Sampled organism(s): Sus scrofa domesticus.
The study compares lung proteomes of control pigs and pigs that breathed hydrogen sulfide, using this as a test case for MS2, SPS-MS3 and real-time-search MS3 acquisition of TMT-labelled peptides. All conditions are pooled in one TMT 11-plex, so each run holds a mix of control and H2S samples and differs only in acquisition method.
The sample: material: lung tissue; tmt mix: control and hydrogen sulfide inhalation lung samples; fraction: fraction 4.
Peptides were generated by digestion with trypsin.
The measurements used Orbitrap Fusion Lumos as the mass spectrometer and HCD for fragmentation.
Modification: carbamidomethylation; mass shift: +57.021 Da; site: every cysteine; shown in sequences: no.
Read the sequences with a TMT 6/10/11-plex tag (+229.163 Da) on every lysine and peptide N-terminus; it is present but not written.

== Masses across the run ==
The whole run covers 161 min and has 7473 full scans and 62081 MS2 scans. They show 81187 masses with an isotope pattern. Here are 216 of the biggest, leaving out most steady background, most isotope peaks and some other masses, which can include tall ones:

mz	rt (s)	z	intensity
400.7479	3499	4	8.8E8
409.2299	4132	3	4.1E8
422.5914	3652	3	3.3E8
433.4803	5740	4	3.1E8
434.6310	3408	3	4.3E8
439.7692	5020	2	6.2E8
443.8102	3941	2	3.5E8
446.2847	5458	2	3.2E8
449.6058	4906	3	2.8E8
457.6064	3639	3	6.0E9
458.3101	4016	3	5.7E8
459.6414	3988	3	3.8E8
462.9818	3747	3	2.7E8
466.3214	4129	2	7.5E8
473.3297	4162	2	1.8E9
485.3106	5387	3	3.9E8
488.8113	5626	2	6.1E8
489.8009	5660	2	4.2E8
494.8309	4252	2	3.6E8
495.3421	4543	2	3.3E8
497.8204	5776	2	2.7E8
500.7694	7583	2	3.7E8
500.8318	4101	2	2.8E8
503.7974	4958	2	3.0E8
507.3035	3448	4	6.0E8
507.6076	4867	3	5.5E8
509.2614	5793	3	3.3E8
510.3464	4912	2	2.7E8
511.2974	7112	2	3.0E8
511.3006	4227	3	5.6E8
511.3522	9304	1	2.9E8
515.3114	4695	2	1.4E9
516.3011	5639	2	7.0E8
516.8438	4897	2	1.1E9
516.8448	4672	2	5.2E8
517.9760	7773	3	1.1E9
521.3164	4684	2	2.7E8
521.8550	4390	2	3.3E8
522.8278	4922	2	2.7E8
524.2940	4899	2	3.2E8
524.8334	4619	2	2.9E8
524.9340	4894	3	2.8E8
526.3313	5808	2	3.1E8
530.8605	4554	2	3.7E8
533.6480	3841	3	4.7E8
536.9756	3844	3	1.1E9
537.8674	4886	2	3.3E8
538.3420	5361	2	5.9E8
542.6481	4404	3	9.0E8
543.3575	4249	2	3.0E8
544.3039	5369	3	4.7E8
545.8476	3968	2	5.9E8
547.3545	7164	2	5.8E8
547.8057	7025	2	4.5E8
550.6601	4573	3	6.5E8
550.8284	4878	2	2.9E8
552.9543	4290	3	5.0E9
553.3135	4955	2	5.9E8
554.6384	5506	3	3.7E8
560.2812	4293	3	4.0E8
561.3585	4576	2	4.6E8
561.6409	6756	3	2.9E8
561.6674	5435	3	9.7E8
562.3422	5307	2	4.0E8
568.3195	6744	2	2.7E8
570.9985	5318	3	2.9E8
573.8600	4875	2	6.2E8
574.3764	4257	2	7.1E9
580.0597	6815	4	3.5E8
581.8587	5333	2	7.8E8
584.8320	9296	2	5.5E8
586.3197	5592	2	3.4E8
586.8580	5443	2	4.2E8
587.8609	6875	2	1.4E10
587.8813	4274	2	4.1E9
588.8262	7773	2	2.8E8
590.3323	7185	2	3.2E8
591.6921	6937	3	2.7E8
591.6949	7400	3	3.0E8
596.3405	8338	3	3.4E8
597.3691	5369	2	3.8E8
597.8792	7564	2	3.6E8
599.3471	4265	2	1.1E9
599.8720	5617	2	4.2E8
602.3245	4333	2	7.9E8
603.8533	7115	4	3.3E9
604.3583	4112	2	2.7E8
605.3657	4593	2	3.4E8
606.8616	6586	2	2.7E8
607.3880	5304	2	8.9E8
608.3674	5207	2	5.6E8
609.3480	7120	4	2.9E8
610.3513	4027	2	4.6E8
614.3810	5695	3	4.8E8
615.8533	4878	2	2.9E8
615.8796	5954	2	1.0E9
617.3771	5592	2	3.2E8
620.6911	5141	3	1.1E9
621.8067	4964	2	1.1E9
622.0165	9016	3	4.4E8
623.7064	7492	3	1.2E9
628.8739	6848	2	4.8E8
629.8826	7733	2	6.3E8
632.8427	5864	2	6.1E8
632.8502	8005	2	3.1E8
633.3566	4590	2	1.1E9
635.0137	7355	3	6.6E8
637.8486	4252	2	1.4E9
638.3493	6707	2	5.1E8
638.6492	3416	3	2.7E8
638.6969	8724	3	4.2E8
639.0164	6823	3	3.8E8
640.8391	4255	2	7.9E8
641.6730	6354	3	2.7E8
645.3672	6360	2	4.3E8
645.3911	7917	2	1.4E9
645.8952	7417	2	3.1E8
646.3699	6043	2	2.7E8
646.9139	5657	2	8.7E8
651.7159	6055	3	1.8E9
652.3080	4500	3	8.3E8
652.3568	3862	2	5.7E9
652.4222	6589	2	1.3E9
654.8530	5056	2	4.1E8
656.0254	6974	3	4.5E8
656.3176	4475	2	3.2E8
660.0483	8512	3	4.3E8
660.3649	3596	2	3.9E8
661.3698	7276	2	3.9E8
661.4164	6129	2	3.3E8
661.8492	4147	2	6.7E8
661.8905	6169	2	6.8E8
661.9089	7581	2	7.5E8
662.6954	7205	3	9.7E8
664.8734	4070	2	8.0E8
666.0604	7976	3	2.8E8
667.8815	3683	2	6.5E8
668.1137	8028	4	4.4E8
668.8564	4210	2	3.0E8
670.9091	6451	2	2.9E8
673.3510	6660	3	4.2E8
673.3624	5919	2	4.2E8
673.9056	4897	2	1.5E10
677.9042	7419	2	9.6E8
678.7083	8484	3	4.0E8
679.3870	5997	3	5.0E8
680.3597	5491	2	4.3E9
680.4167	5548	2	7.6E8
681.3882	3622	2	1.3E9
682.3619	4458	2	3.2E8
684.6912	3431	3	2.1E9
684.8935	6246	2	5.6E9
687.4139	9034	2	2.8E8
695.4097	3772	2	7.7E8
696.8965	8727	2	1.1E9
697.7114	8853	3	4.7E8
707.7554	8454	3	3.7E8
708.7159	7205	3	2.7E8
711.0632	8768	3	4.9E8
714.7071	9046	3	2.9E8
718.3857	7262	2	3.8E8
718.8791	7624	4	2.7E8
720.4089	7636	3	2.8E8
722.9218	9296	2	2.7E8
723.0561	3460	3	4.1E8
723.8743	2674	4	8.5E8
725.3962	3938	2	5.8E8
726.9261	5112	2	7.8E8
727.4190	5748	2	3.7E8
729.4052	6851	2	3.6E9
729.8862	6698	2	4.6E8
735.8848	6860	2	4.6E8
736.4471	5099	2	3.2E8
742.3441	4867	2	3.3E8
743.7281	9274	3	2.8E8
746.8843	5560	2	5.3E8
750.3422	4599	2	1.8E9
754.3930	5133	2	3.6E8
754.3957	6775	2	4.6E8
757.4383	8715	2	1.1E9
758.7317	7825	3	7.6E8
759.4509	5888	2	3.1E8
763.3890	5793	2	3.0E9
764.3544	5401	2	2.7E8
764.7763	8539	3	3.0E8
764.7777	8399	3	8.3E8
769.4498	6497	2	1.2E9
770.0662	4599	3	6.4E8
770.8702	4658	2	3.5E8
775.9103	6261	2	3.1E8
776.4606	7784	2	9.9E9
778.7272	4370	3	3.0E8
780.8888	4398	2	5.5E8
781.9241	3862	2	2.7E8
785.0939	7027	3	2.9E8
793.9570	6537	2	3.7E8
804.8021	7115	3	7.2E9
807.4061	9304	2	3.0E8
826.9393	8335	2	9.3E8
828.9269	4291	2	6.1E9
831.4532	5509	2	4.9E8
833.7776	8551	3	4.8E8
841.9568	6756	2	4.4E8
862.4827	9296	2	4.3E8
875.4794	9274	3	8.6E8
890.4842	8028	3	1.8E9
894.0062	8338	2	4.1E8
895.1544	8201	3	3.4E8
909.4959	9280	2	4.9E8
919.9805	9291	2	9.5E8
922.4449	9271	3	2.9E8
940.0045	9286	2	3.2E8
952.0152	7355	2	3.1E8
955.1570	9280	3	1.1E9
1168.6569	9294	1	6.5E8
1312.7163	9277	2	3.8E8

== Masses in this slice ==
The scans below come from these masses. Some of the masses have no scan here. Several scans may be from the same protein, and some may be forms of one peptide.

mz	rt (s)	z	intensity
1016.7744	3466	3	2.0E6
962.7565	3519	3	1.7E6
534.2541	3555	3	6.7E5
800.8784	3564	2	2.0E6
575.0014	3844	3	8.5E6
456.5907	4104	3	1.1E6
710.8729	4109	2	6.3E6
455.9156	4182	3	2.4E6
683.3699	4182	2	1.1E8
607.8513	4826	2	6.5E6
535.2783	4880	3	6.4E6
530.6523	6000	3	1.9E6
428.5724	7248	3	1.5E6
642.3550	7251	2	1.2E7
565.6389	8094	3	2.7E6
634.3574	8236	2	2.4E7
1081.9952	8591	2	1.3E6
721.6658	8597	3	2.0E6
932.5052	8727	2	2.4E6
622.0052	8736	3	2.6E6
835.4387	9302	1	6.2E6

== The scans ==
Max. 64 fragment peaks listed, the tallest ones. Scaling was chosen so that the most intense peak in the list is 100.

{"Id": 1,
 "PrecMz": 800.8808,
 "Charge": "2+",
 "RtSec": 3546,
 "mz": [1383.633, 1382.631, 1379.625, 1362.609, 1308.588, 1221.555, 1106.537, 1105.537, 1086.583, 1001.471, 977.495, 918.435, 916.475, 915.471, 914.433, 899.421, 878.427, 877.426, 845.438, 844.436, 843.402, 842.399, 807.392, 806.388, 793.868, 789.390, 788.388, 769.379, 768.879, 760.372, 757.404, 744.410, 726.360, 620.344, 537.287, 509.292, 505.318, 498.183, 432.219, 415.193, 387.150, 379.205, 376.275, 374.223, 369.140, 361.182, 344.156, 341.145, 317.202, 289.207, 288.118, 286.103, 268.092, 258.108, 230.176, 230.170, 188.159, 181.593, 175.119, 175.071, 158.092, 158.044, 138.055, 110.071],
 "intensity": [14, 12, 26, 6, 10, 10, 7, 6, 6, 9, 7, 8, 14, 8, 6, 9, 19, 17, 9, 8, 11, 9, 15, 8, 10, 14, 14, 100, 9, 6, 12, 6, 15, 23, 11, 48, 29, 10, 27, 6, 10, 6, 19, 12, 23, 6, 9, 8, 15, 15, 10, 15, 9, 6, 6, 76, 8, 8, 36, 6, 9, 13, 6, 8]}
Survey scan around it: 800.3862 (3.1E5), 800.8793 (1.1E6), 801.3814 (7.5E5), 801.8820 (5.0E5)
Proposed peptide: SGYM[Oxidation]EGAVEAGER, probability 99%
Protein: Amine oxidase [flavin-containing] B (MAOB, Q6PLK3) (or a close relative)
Matched peaks: y1 175.12; y3 361.18; y4 432.22; y8 788.39; b1 317.20; b2 374.22; b3 537.29; y1-NH3 158.09; y3-NH3 344.16; y4-NH3 415.19; y9-H2O 899.42; b6-CH4SO 806.39; b7-CH4SO 877.43; b9-CH4SO 1105.54; a1 289.21; a3 509.29; precursor-CH4SO(2+) 768.88; internal-EGA 258.11; internal-EAGE 387.15; cleaved tag 230.17; b9-CH4SO 13C 1106.54

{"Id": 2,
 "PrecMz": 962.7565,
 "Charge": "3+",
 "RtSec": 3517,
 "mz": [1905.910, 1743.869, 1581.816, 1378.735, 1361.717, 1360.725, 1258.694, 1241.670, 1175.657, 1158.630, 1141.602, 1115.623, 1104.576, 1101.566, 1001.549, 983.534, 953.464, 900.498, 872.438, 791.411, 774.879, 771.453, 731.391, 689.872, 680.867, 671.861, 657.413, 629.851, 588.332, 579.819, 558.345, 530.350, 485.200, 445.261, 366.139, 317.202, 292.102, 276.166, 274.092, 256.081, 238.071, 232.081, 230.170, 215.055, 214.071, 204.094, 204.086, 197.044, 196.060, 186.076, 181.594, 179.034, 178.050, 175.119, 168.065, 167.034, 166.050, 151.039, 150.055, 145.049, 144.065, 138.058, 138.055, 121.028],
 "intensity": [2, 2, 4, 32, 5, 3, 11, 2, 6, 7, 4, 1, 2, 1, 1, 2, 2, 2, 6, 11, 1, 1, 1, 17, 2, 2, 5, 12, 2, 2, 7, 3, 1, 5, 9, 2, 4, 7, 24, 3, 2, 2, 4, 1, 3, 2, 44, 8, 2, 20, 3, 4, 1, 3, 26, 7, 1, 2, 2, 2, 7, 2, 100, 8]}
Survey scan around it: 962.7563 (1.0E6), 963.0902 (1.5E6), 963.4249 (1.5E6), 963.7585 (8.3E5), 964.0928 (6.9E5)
Proposed peptide: SQLVN[Glycan:HexNAc3Hex5NeuAc1]ETR, probability 90%
Protein: Sushi domain containing 2 (SUSD2, A0A4X1V3R3)
Matched peaks: y1 175.12; y2 276.17; b1 317.20; b2 445.26; b3 558.35; b4 657.41; b5 771.45; b6 900.50; b7 1001.55; b7-H2O 983.53; a3 530.35; oxonium HexNAc fragment 138.06; oxonium HexNAc fragment 144.07; oxonium HexNAc-2H2O 168.07; oxonium HexNAc-H2O 186.08; oxonium HexNAc 204.09; oxonium NeuAc-H2O 274.09; oxonium NeuAc 292.10; oxonium HexHexNAc 366.14; Y0(2+) 588.33; Y1(2+) 689.87; Y2(2+) 791.41; Y3(2+) 872.44; Y4(2+) 953.46; Y0 1175.66; Y1 1378.74; Y2 1581.82; Y3 1743.87; Y4 1905.91; cleaved tag 230.17

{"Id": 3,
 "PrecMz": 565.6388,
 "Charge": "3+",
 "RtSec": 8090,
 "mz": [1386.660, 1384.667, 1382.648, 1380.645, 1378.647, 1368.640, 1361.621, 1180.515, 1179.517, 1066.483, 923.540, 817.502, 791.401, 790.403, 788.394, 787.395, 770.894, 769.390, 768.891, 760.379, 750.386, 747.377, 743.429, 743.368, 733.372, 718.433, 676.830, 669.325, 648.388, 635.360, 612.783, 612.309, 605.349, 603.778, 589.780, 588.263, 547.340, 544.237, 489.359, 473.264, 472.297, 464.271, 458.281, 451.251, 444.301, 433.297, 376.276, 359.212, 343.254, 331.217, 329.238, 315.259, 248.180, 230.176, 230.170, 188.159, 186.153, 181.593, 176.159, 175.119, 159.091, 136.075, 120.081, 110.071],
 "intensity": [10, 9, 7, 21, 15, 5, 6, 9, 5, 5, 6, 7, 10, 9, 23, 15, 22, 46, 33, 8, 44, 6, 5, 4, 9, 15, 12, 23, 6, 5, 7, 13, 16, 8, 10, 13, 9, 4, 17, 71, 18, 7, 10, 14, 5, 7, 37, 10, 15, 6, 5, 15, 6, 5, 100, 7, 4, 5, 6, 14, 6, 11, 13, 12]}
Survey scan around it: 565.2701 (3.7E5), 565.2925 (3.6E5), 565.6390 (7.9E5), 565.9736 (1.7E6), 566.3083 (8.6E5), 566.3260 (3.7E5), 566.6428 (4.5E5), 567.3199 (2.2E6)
Proposed peptide: IEYDTFGELK, carrying a sodium ion in place of a proton (+21.982 Da) at an undetermined site, probability 90%
Protein: Fumarate hydratase, mitochondrial (FH, P10173)
Matched peaks: y1 376.28; y2 489.36; y6(2+) 473.26; y8(2+) 612.31; y9(2+) 676.83; b1 343.25; b2 472.30; b3 635.36; b4 750.39; a1 315.26; a2 444.30; Imm-F 120.08; Imm-Y 136.08; cleaved tag 230.17

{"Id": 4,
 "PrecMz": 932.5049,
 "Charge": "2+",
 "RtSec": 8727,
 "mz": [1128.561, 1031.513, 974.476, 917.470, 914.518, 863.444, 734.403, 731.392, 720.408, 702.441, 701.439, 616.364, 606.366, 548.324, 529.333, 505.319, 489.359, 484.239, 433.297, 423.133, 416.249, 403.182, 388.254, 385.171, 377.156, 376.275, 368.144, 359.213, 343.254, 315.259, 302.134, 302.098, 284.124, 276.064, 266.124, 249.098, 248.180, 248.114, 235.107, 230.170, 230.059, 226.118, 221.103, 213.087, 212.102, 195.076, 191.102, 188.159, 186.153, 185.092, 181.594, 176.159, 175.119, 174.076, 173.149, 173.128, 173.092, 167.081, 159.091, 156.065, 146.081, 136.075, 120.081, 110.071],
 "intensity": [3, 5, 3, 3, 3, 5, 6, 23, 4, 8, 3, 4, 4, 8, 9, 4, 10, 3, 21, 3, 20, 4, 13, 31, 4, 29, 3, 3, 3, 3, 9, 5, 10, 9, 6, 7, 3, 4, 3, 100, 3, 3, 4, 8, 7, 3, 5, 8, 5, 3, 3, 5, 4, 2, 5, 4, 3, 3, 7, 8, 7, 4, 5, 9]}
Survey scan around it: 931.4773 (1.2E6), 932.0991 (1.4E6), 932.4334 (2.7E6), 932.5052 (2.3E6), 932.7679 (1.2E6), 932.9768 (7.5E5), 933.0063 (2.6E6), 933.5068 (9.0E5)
Proposed peptide: WISDWNLNTEK, probability 99%
Protein: Eukaryotic translation initiation factor 3 subunit M (EIF3M, A0A8D0MDK4)
Matched peaks: y1 376.28; y2 505.32; y3 606.37; y4 720.41; b1 416.25; b2 529.33; b3 616.36; b4 731.39; b5 917.47; b6 1031.51; a1 388.25; Imm-W 159.09; cleaved tag 230.17

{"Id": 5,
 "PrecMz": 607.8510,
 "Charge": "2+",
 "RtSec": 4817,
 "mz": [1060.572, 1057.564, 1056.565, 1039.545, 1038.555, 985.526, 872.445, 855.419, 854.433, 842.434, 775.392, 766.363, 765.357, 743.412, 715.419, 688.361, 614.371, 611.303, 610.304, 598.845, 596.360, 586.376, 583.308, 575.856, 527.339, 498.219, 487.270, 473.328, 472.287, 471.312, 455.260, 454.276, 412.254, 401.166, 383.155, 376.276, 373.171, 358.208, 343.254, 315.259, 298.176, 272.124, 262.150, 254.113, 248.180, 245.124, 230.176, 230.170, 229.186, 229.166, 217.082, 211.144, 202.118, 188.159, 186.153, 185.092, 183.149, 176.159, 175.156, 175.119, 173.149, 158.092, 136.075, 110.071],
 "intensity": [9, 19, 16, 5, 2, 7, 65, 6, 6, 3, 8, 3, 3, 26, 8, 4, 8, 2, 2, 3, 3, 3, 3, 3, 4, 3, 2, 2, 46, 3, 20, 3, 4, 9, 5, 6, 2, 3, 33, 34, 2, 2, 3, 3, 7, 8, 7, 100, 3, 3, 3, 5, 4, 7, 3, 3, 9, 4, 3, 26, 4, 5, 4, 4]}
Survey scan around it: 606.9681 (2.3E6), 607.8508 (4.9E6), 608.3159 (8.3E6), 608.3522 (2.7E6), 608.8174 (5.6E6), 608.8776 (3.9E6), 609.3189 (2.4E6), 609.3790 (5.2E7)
Proposed peptide: LPSSEPLSR, probability 99%
Protein: Sarcospan (SSPN, F1SG75)
Matched peaks: y1 175.12; y2 262.15; y4 472.29; y6 688.36; y7 775.39; y8 872.45; b1 343.25; b3 527.34; b4 614.37; b5 743.41; y1-NH3 158.09; y2-NH3 245.12; y3-NH3 358.21; y4-H2O 454.28; y4-NH3 455.26; y8-H2O 854.43; y8-NH3 855.42; b4-H2O 596.36; a1 315.26; a4 586.38; a5 715.42; precursor-H2O(2+) 598.85; internal-PL-CO 183.15; internal-PS 185.09; internal-PL 211.14; internal-SE 217.08; internal-PSS-H2O 254.11; internal-PSS 272.12; internal-PLS 298.18; internal-PSSE 401.17; internal-PSSEP 498.22; internal-PSSEPL 611.30; cleaved tag 230.17

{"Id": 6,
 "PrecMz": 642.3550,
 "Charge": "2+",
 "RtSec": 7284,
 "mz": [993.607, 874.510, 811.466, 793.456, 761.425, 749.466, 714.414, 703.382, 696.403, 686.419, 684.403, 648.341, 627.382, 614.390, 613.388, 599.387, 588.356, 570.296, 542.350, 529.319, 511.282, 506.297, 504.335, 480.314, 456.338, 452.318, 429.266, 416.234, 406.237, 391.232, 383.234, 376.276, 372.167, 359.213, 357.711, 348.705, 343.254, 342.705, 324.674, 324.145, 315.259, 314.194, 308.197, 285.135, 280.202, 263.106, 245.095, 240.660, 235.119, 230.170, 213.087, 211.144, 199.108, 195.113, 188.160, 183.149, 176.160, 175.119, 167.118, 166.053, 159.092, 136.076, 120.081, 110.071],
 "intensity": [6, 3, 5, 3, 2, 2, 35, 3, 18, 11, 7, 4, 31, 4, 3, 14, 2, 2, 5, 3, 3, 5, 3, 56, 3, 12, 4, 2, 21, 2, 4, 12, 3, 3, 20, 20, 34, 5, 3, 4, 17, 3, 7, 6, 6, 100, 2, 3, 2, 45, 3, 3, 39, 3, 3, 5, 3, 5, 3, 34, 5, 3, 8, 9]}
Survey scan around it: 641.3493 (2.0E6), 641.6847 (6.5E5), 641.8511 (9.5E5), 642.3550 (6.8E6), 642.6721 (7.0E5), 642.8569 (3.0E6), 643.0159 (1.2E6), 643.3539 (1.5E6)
Proposed peptide: IHFSPPLPM[Oxidation], probability 95%; or IHFSPPLP[Oxidation]M, probability 5%
The doubt is over which residue is modified.
Protein: Amine oxidase [flavin-containing] B (MAOB, Q6PLK3)
Matched peaks, taking the likeliest candidate: y1 166.05; y2 263.11; y5 570.30; b1 343.25; b2 480.31; b3 627.38; b4 714.41; b4(2+) 357.71; b5 811.47; b5(2+) 406.24; y2-CH4SO 199.11; y2-H2O 245.10; y5-CH4SO 506.30; b4-H2O 696.40; b4-H2O(2+) 348.71; b5-H2O 793.46; a1 315.26; a2 452.32; a3 599.39; a4 686.42; internal-PP-CO 167.12; internal-PL-CO 183.15; internal-PP 195.11; internal-PL 211.14; internal-HF 285.14; internal-PPL 308.20; internal-HFS 372.17; Imm-H 110.07; Imm-F 120.08; cleaved tag 230.17

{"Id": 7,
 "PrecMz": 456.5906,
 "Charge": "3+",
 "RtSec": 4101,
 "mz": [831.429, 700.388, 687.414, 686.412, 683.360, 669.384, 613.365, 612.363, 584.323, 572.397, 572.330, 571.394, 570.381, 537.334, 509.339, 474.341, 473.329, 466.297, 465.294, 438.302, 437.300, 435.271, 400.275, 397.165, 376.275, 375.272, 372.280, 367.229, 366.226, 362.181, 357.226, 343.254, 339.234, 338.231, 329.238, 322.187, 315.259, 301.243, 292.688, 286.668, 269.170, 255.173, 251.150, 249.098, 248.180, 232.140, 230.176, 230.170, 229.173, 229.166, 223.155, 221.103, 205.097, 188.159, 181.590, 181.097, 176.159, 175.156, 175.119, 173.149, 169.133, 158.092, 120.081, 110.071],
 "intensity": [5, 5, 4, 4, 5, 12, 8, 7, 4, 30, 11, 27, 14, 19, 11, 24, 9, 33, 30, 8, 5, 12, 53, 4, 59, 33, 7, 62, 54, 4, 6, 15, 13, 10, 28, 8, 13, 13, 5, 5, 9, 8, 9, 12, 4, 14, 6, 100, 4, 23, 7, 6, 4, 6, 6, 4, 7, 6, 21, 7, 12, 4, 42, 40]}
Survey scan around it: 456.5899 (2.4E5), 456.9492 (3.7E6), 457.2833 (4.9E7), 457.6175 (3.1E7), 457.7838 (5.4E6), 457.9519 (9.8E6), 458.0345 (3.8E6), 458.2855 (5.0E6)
Proposed peptide: VAHMQHLFR, probability 99%
Protein: Sushi domain containing 2 (SUSD2, A0A4X1V3R3)
Matched peaks: y1 175.12; y2 322.19; y3 435.27; y4 572.33; y4(2+) 286.67; y5 700.39; y6 831.43; b1 329.24; b2 400.28; b3 537.33; b3(2+) 269.17; y1-NH3 158.09; y5-NH3 683.36; a1 301.24; a2 372.28; a3 509.34; internal-HMQ 397.17; Imm-H 110.07; Imm-F 120.08; cleaved tag 230.17

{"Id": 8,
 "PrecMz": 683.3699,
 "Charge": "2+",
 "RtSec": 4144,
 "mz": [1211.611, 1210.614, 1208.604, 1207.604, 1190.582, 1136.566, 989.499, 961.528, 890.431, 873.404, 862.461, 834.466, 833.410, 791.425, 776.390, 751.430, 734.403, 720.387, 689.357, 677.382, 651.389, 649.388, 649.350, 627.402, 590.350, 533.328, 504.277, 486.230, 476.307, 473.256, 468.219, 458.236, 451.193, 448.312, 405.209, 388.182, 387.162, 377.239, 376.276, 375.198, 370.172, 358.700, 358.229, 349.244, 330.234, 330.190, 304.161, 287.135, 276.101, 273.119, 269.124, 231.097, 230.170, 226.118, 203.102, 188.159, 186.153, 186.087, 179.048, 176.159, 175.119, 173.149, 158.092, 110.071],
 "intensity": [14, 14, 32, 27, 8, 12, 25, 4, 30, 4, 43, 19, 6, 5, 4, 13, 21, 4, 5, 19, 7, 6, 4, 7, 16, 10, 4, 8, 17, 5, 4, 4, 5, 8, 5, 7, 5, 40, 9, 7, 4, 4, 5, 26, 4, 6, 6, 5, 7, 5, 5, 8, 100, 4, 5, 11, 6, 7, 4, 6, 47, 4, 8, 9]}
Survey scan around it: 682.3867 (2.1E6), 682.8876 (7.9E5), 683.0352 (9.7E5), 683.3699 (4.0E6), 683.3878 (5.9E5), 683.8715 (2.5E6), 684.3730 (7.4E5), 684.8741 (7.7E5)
Proposed peptide: FVGGSGQVTER, probability 99%
Protein: Amine oxidase [flavin-containing] B (MAOB, Q6PLK3)
Matched peaks: y1 175.12; y2 304.16; y3 405.21; y4 504.28; y6 689.36; y7 776.39; y8 833.41; y9 890.43; y10 989.50; b1 377.24; b2 476.31; b3 533.33; b4 590.35; b5 677.38; b6 734.40; b7 862.46; b8 961.53; y1-NH3 158.09; y2-NH3 287.14; y3-NH3 388.18; y9-NH3 873.40; a1 349.24; a2 448.31; a5 649.39; a7 834.47; internal-GQ 186.09; internal-TE-CO 203.10; internal-TE 231.10; internal-SGQ 273.12; cleaved tag 230.17

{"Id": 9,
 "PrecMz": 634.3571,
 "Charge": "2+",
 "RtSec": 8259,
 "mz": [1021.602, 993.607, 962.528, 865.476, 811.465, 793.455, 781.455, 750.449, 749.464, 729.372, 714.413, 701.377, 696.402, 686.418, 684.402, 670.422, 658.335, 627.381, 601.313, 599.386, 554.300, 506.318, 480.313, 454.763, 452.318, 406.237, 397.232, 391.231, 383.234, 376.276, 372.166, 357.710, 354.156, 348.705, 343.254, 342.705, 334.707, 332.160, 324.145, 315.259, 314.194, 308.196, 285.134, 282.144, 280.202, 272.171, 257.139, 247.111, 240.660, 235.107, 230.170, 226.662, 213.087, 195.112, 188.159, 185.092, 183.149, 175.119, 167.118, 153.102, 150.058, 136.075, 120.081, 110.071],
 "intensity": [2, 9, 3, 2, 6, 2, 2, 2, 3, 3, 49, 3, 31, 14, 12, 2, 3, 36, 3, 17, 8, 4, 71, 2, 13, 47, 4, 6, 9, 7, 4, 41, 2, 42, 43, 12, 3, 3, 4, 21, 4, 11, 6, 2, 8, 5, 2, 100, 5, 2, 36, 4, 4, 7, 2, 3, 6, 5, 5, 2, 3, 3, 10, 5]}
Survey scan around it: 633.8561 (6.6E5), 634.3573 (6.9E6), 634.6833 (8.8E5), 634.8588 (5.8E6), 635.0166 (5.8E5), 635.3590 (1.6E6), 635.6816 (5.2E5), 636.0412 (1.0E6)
Compared with scan 6, this peptide measures about 16.00 Da lighter. Recurring here: that scan's b1, b2, b3, b4, b4(2+), b5 and b5(2+). Moved by the same mass: scan 6's y1 to 150.06, y2 to 247.11, y5 to 554.30.
Proposed peptide: IHFSPPLPM, probability 99%
Protein: Amine oxidase [flavin-containing] B (MAOB, Q6PLK3)
Matched peaks: y1 150.06; y2 247.11; y5 554.30; b1 343.25; b2 480.31; b3 627.38; b4 714.41; b4(2+) 357.71; b5 811.47; b5(2+) 406.24; b6(2+) 454.76; b7 1021.60; b4-H2O 696.40; b4-H2O(2+) 348.71; b5-H2O 793.46; b5-H2O(2+) 397.23; a1 315.26; a2 452.32; a3 599.39; a4 686.42; a7 993.61; internal-PP-CO 167.12; internal-SP 185.09; internal-PP 195.11; internal-FS 235.11; internal-HF-CO 257.14; internal-SPP 282.14; internal-HF 285.13; internal-PPL 308.20; internal-FSP 332.16; internal-HFS-H2O 354.16; internal-HFS 372.17; Imm-H 110.07; Imm-F 120.08; cleaved tag 230.17

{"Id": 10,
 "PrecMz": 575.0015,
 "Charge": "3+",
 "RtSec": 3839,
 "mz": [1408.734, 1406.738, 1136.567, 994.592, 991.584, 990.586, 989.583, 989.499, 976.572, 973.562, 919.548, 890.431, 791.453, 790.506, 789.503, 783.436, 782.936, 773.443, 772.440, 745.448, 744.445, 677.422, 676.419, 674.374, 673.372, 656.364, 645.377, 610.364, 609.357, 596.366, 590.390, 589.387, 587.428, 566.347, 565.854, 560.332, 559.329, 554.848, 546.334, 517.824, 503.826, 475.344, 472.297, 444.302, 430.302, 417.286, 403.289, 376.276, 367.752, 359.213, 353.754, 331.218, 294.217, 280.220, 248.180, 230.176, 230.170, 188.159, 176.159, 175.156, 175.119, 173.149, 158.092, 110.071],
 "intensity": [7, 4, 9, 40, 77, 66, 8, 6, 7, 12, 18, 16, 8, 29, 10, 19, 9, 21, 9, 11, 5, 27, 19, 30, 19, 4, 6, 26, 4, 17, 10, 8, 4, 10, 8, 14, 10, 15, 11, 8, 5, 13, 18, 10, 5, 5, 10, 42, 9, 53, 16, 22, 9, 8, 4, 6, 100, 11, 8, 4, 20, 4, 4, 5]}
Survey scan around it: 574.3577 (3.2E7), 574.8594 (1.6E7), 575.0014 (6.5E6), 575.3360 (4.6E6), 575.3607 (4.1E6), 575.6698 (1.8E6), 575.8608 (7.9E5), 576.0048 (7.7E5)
Against scan 8, the neutral mass is about 357.26 Da heavier. The peaks in common include that scan's y1, y9 and y10.
Proposed peptide: KFVGGSGQVTER, probability 90%
Protein: Amine oxidase [flavin-containing] B (MAOB, Q6PLK3)
Matched peaks: y1 175.12; y9 890.43; y10 989.50; y11 1136.57; b1 587.43; b1(2+) 294.22; b2(2+) 367.75; b3(2+) 417.29; b6(2+) 517.82; b7(2+) 546.33; b8(2+) 610.36; y1-NH3 158.09; cleaved tag 230.17

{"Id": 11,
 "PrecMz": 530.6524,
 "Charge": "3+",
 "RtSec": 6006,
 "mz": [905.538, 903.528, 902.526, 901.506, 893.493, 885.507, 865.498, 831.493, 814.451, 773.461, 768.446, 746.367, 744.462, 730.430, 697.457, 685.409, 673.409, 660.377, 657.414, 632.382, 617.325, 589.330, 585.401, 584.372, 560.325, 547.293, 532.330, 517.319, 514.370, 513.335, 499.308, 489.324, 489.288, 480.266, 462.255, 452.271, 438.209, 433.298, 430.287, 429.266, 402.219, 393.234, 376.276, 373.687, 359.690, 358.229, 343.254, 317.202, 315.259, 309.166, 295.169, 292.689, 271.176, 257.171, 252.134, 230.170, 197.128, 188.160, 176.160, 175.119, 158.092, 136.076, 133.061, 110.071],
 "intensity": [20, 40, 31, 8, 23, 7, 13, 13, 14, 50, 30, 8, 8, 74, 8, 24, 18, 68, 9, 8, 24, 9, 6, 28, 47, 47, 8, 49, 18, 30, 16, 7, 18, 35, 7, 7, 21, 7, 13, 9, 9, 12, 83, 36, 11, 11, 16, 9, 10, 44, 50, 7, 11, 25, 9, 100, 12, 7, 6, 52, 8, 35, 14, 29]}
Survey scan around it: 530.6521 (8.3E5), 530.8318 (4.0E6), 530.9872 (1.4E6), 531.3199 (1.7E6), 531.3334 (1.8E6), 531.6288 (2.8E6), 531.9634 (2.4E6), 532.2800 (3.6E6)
Proposed peptide: SATALGYLAHK, probability 99%
Protein: Amine oxidase [flavin-containing] B (MAOB, Q6PLK3)
Matched peaks: y1 376.28; y2 513.34; y2(2+) 257.17; y3 584.37; y3(2+) 292.69; y4 697.46; b1 317.20; b3 489.29; b4 560.33; b5 673.41; b6 730.43; b7 893.49; a4 532.33; a7 865.50; Imm-H 110.07; Imm-Y 136.08; cleaved tag 230.17

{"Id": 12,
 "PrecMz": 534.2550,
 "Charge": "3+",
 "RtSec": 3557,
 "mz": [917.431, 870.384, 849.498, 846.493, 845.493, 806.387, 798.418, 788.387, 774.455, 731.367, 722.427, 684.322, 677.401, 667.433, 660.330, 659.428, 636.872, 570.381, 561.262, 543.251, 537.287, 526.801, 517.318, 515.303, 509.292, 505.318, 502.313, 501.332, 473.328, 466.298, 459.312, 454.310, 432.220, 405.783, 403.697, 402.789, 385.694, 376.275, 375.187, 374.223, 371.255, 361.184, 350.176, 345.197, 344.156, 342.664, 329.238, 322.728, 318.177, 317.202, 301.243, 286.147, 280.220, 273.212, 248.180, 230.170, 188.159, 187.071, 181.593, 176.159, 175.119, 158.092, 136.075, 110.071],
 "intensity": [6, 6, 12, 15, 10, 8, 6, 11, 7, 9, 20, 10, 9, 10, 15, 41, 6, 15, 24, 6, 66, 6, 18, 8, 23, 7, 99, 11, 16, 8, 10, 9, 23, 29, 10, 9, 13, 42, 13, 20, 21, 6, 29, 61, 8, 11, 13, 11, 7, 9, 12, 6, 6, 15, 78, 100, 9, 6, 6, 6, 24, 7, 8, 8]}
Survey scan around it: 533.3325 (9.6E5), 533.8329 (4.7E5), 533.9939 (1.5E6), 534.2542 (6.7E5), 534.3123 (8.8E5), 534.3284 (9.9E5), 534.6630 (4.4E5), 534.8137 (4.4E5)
Same neutral mass as scan 1, at another charge and at about the same time. The peaks in common include that scan's b1, b2, b3, y1, y3, y4 and y8.
Proposed peptide: SGYM[Oxidation]EGAVEAGER, probability 99%
Protein: Amine oxidase [flavin-containing] B (MAOB, Q6PLK3) (or a close relative)
Matched peaks: y1 175.12; y3 361.18; y4 432.22; y5 561.26; y6 660.33; y7 731.37; y8 788.39; y9 917.43; b1 317.20; b2 374.22; b3 537.29; b4 684.32; b6 870.38; y1-NH3 158.09; y3-NH3 344.16; y5-H2O 543.25; y8-H2O(2+) 385.69; b6-CH4SO 806.39; a3 509.29; Imm-Y 136.08; cleaved tag 230.17

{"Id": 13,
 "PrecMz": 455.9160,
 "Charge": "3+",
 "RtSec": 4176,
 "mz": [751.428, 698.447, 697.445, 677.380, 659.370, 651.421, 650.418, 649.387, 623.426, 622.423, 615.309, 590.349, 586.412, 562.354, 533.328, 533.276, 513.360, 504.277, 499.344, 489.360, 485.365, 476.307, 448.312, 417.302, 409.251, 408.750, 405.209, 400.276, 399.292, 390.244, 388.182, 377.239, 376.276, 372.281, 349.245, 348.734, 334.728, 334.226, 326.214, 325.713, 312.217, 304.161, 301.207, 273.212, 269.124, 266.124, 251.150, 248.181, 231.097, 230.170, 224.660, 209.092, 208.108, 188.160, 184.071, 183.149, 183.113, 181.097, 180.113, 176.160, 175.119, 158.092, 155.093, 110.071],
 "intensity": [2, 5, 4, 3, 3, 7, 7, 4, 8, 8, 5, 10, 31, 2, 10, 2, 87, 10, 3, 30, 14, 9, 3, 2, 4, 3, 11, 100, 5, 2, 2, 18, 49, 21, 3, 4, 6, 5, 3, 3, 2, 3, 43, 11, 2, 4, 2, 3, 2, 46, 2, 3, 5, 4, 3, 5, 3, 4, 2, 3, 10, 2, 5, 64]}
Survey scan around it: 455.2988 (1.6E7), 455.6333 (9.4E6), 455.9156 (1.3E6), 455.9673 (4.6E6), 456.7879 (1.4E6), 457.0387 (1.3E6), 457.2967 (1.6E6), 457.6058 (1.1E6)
Same neutral mass as scan 8, at another charge. The peaks in common include scan 8's b2, b3, b4, b5, y1, y2, y3 and y4.
Proposed peptide: FVGGSGQVTER, probability 90%
Protein: Amine oxidase [flavin-containing] B (MAOB, Q6PLK3)
Matched peaks: y1 175.12; y2 304.16; y3 405.21; y4 504.28; b1 377.24; b2 476.31; b3 533.33; b4 590.35; b5 677.38; y1-NH3 158.09; y3-NH3 388.18; y5-NH3 615.31; b5-H2O 659.37; a1 349.25; a2 448.31; a4 562.35; a5 649.39; cleaved tag 230.17

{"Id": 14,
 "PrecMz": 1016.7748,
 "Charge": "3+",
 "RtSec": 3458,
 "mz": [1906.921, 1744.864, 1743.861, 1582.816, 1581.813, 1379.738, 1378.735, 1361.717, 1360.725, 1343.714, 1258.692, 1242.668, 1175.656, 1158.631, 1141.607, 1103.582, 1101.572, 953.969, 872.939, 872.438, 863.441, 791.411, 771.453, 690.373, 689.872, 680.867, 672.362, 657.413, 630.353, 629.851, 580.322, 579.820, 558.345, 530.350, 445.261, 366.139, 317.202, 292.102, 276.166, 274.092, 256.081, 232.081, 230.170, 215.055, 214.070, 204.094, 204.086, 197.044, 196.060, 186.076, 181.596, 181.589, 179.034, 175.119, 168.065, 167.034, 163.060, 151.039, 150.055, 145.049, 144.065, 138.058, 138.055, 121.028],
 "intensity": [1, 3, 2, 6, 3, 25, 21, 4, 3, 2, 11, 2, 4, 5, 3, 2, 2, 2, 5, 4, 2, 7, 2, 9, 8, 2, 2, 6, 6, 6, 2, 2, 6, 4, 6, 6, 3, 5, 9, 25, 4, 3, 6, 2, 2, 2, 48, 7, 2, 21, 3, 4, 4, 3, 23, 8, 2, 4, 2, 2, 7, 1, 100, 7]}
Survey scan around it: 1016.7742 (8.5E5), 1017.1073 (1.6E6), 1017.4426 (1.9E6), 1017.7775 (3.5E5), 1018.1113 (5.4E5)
Proposed peptide: SQLVN[Glycan:HexNAc3Hex6NeuAc1]ETR, probability 90%
Protein: Sushi domain containing 2 (SUSD2, A0A4X1V3R3)
Matched peaks: y1 175.12; y2 276.17; b1 317.20; b2 445.26; b3 558.35; b4 657.41; b5 771.45; a3 530.35; oxonium HexNAc fragment 138.06; oxonium HexNAc fragment 144.07; oxonium HexNAc-2H2O 168.07; oxonium HexNAc-H2O 186.08; oxonium HexNAc 204.09; oxonium NeuAc-H2O 274.09; oxonium NeuAc 292.10; oxonium HexHexNAc 366.14; Y1(2+) 689.87; Y2(2+) 791.41; Y3(2+) 872.44; Y0 1175.66; Y1 1378.74; Y2 1581.81; Y3 1743.86; cleaved tag 230.17; Y1(2+) 13C 690.37; Y3(2+) 13C 872.94; Y1 13C 1379.74; Y2 13C 1582.82; Y3 13C 1744.86

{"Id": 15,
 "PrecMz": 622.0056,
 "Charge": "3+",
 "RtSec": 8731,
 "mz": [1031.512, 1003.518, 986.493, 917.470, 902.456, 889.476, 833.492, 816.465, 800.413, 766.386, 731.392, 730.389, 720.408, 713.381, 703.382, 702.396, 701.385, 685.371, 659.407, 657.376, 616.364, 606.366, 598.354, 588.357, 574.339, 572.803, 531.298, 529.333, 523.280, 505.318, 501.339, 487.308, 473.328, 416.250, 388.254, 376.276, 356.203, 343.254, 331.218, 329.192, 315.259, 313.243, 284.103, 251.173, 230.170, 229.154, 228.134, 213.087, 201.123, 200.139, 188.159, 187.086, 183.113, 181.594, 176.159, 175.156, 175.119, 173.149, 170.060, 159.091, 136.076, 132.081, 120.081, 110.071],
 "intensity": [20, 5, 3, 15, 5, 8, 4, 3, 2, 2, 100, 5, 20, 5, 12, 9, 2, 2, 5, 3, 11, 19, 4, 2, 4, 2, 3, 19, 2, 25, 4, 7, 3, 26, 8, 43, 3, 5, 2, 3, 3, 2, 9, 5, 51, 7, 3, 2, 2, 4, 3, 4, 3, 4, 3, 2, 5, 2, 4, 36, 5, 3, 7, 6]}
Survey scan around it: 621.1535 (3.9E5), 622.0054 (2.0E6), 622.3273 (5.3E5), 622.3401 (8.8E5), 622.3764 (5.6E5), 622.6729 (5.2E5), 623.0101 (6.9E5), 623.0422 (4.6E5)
The same neutral mass as scan 4, in a different charge state and at about the same time. Recurring here: that scan's b3, b4, b5, b6, y1, y2, y3 and y4.
Proposed peptide: WISDWNLNTEK, probability 99%
Protein: Eukaryotic translation initiation factor 3 subunit M (EIF3M, A0A8D0MDK4)
Matched peaks: y1 376.28; y2 505.32; y3 606.37; y4 720.41; y5 833.49; b1 416.25; b2 529.33; b3 616.36; b4 731.39; b5 917.47; b6 1031.51; y2-H2O 487.31; y3-H2O 588.36; y4-H2O 702.40; y4-NH3 703.38; y5-NH3 816.47; b3-H2O 598.35; b4-H2O 713.38; a1 388.25; a2 501.34; a5 889.48; a6 1003.52; internal-IS-H2O 183.11; internal-NL-CO 200.14; internal-IS 201.12; internal-NL 228.13; Imm-W 159.09; cleaved tag 230.17

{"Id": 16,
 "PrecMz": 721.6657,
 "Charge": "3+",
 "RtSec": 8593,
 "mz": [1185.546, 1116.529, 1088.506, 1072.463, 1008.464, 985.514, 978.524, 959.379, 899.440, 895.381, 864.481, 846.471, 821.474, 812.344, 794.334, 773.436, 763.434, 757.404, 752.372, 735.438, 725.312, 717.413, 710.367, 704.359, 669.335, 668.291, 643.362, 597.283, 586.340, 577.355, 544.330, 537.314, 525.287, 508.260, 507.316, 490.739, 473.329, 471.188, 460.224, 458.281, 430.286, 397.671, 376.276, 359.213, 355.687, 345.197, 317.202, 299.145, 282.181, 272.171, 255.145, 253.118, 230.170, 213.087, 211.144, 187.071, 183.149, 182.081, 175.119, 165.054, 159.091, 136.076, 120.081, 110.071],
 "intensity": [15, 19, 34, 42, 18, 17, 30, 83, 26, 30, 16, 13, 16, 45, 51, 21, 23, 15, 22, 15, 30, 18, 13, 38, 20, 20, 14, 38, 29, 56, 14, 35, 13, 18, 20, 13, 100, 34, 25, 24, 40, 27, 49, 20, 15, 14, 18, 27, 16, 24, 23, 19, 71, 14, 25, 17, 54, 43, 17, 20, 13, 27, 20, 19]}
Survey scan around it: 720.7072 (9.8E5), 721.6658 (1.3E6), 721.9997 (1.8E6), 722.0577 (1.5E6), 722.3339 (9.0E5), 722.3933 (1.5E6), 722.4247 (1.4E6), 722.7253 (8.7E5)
Proposed peptide: DYCGSM[Oxidation]IIEGEEAPIAY, probability 99%
Protein: Amine oxidase [flavin-containing] B (MAOB, Q6PLK3)
Matched peaks: y1 182.08; y2 253.12; b1 345.20; b2 508.26; b3 668.29; b4 725.31; b5 812.34; b6 959.38; b7 1072.46; b8 1185.55; b5-H2O 794.33; b6-CH4SO 895.38; b7-CH4SO 1008.46; a1 317.20; internal-API 282.18; Imm-Y 136.08; cleaved tag 230.17

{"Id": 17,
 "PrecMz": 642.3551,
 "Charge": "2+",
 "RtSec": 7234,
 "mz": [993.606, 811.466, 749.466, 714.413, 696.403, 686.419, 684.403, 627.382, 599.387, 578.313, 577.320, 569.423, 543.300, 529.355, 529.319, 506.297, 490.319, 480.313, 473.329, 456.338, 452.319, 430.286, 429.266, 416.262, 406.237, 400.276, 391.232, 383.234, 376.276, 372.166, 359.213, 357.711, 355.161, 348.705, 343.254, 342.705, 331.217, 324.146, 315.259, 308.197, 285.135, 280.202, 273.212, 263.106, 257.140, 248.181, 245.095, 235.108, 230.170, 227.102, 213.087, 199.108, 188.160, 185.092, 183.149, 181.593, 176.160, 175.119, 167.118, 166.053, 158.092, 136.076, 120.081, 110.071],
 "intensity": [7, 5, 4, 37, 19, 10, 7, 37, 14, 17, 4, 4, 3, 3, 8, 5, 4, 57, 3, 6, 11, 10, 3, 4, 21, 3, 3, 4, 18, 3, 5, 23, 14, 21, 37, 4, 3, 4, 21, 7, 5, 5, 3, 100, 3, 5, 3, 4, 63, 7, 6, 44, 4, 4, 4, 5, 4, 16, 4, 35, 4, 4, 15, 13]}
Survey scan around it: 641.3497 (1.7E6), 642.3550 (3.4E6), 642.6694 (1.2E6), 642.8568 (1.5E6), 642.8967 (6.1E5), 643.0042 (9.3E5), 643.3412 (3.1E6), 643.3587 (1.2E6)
The same precursor as scan 6. Recurring here: that scan's b2, b3, b4, b4(2+), b5, b5(2+), y1 and y2.
Proposed peptide: IHFSPPLPM[Oxidation], probability 90%; or IHFSPPLP[Oxidation]M, probability 5%
The doubt is over which residue is modified.
Protein: Amine oxidase [flavin-containing] B (MAOB, Q6PLK3)
Matched peaks, taking the likeliest candidate: y1 166.05; y2 263.11; b1 343.25; b2 480.31; b3 627.38; b4 714.41; b4(2+) 357.71; b5 811.47; b5(2+) 406.24; y2-CH4SO 199.11; y2-H2O 245.10; y5-CH4SO 506.30; b4-H2O 696.40; b4-H2O(2+) 348.71; a1 315.26; a2 452.32; a3 599.39; a4 686.42; internal-SP 185.09; internal-FS 235.11; internal-HF-CO 257.14; internal-HF 285.14; internal-PPL 308.20; internal-HFS 372.17; Imm-H 110.07; Imm-F 120.08; cleaved tag 230.17

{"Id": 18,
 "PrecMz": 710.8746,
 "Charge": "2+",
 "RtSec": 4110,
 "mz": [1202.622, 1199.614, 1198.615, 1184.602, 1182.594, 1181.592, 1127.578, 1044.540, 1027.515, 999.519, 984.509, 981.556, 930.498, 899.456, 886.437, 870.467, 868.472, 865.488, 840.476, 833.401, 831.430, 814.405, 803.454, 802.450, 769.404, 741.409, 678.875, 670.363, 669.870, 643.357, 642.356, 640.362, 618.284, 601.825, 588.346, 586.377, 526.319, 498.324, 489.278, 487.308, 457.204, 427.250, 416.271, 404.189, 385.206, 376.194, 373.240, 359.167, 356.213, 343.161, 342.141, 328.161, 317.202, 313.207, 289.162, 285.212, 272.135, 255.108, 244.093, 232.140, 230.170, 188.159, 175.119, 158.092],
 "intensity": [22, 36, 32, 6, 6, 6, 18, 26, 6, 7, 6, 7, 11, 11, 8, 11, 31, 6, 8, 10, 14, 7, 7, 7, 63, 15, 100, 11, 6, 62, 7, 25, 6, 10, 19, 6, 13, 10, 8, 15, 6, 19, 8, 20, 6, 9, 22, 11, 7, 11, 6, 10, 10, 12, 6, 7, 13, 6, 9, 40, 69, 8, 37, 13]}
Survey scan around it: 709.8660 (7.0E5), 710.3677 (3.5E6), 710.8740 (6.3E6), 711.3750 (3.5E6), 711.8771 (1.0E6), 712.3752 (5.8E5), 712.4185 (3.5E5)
Proposed peptide: M[Oxidation]NVNEVISNR, probability 99%
Protein: Fumarate hydratase, mitochondrial (FH, P10173)
Matched peaks: y1 175.12; y2 289.16; y3 376.19; y4 489.28; y5 588.35; y7 831.43; y8 930.50; y9 1044.54; b5 833.40; y1-NH3 158.09; y2-NH3 272.14; y3-NH3 359.17; y7-NH3 814.41; y9-NH3 1027.52; b2-CH4SO 427.25; b3-CH4SO 526.32; b4-CH4SO 640.36; b5-CH4SO 769.40; b6-CH4SO 868.47; b7-CH4SO 981.56; precursor-CH4SO(2+) 678.88; cleaved tag 230.17

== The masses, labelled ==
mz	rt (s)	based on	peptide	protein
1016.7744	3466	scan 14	SQLVN[Glycan:HexNAc3Hex6NeuAc1]ETR	SUSD2
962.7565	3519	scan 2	SQLVN[Glycan:HexNAc3Hex5NeuAc1]ETR	SUSD2
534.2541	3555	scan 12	SGYM[Oxidation]EGAVEAGER	MAOB (or a close relative)
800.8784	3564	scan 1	SGYM[Oxidation]EGAVEAGER	MAOB (or a close relative)
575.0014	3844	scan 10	KFVGGSGQVTER	MAOB
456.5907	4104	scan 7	VAHMQHLFR	SUSD2
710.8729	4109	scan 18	M[Oxidation]NVNEVISNR	FH
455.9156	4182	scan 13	FVGGSGQVTER	MAOB
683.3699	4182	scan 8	FVGGSGQVTER	MAOB
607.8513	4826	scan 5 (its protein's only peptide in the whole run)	LPSSEPLSR	SSPN (rests on one peptide)
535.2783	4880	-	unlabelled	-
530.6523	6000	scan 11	SATALGYLAHK	MAOB
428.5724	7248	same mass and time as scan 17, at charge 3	IHFSPPLPM[Oxidation] (site uncertain)	MAOB
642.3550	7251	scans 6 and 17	IHFSPPLPM[Oxidation] (site uncertain)	MAOB
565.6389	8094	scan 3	IEYDTFGELK + a sodium ion in place of a proton (+21.982 Da) (site open)	FH
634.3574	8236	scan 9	IHFSPPLPM	MAOB
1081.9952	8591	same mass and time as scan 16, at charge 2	DYCGSM[Oxidation]IIEGEEAPIAY	MAOB
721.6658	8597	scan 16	DYCGSM[Oxidation]IIEGEEAPIAY	MAOB
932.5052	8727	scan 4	WISDWNLNTEK	EIF3M
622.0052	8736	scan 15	WISDWNLNTEK	EIF3M
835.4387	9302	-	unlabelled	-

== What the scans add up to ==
- Scans 1, 6, 8, 9, 10, 11, 12, 13, 16 and 17: 6 peptides of Amine oxidase [flavin-containing] B (MAOB, Q6PLK3). These scans cover residues 209-220, 272-280, 310-326, 433-445 and 503-513 of its 520 residues. 1 of the peptides could also come from a close relative.
- Scans 2, 7 and 14: 2 peptides of Sushi domain containing 2 (SUSD2, A0A4X1V3R3). These scans cover residues 178-185 and 728-736 of its 843 residues.
- Scans 3 and 18: 2 peptides of Fumarate hydratase, mitochondrial (FH, P10173). These scans cover residues 54-63 and 153-162 of its 512 residues.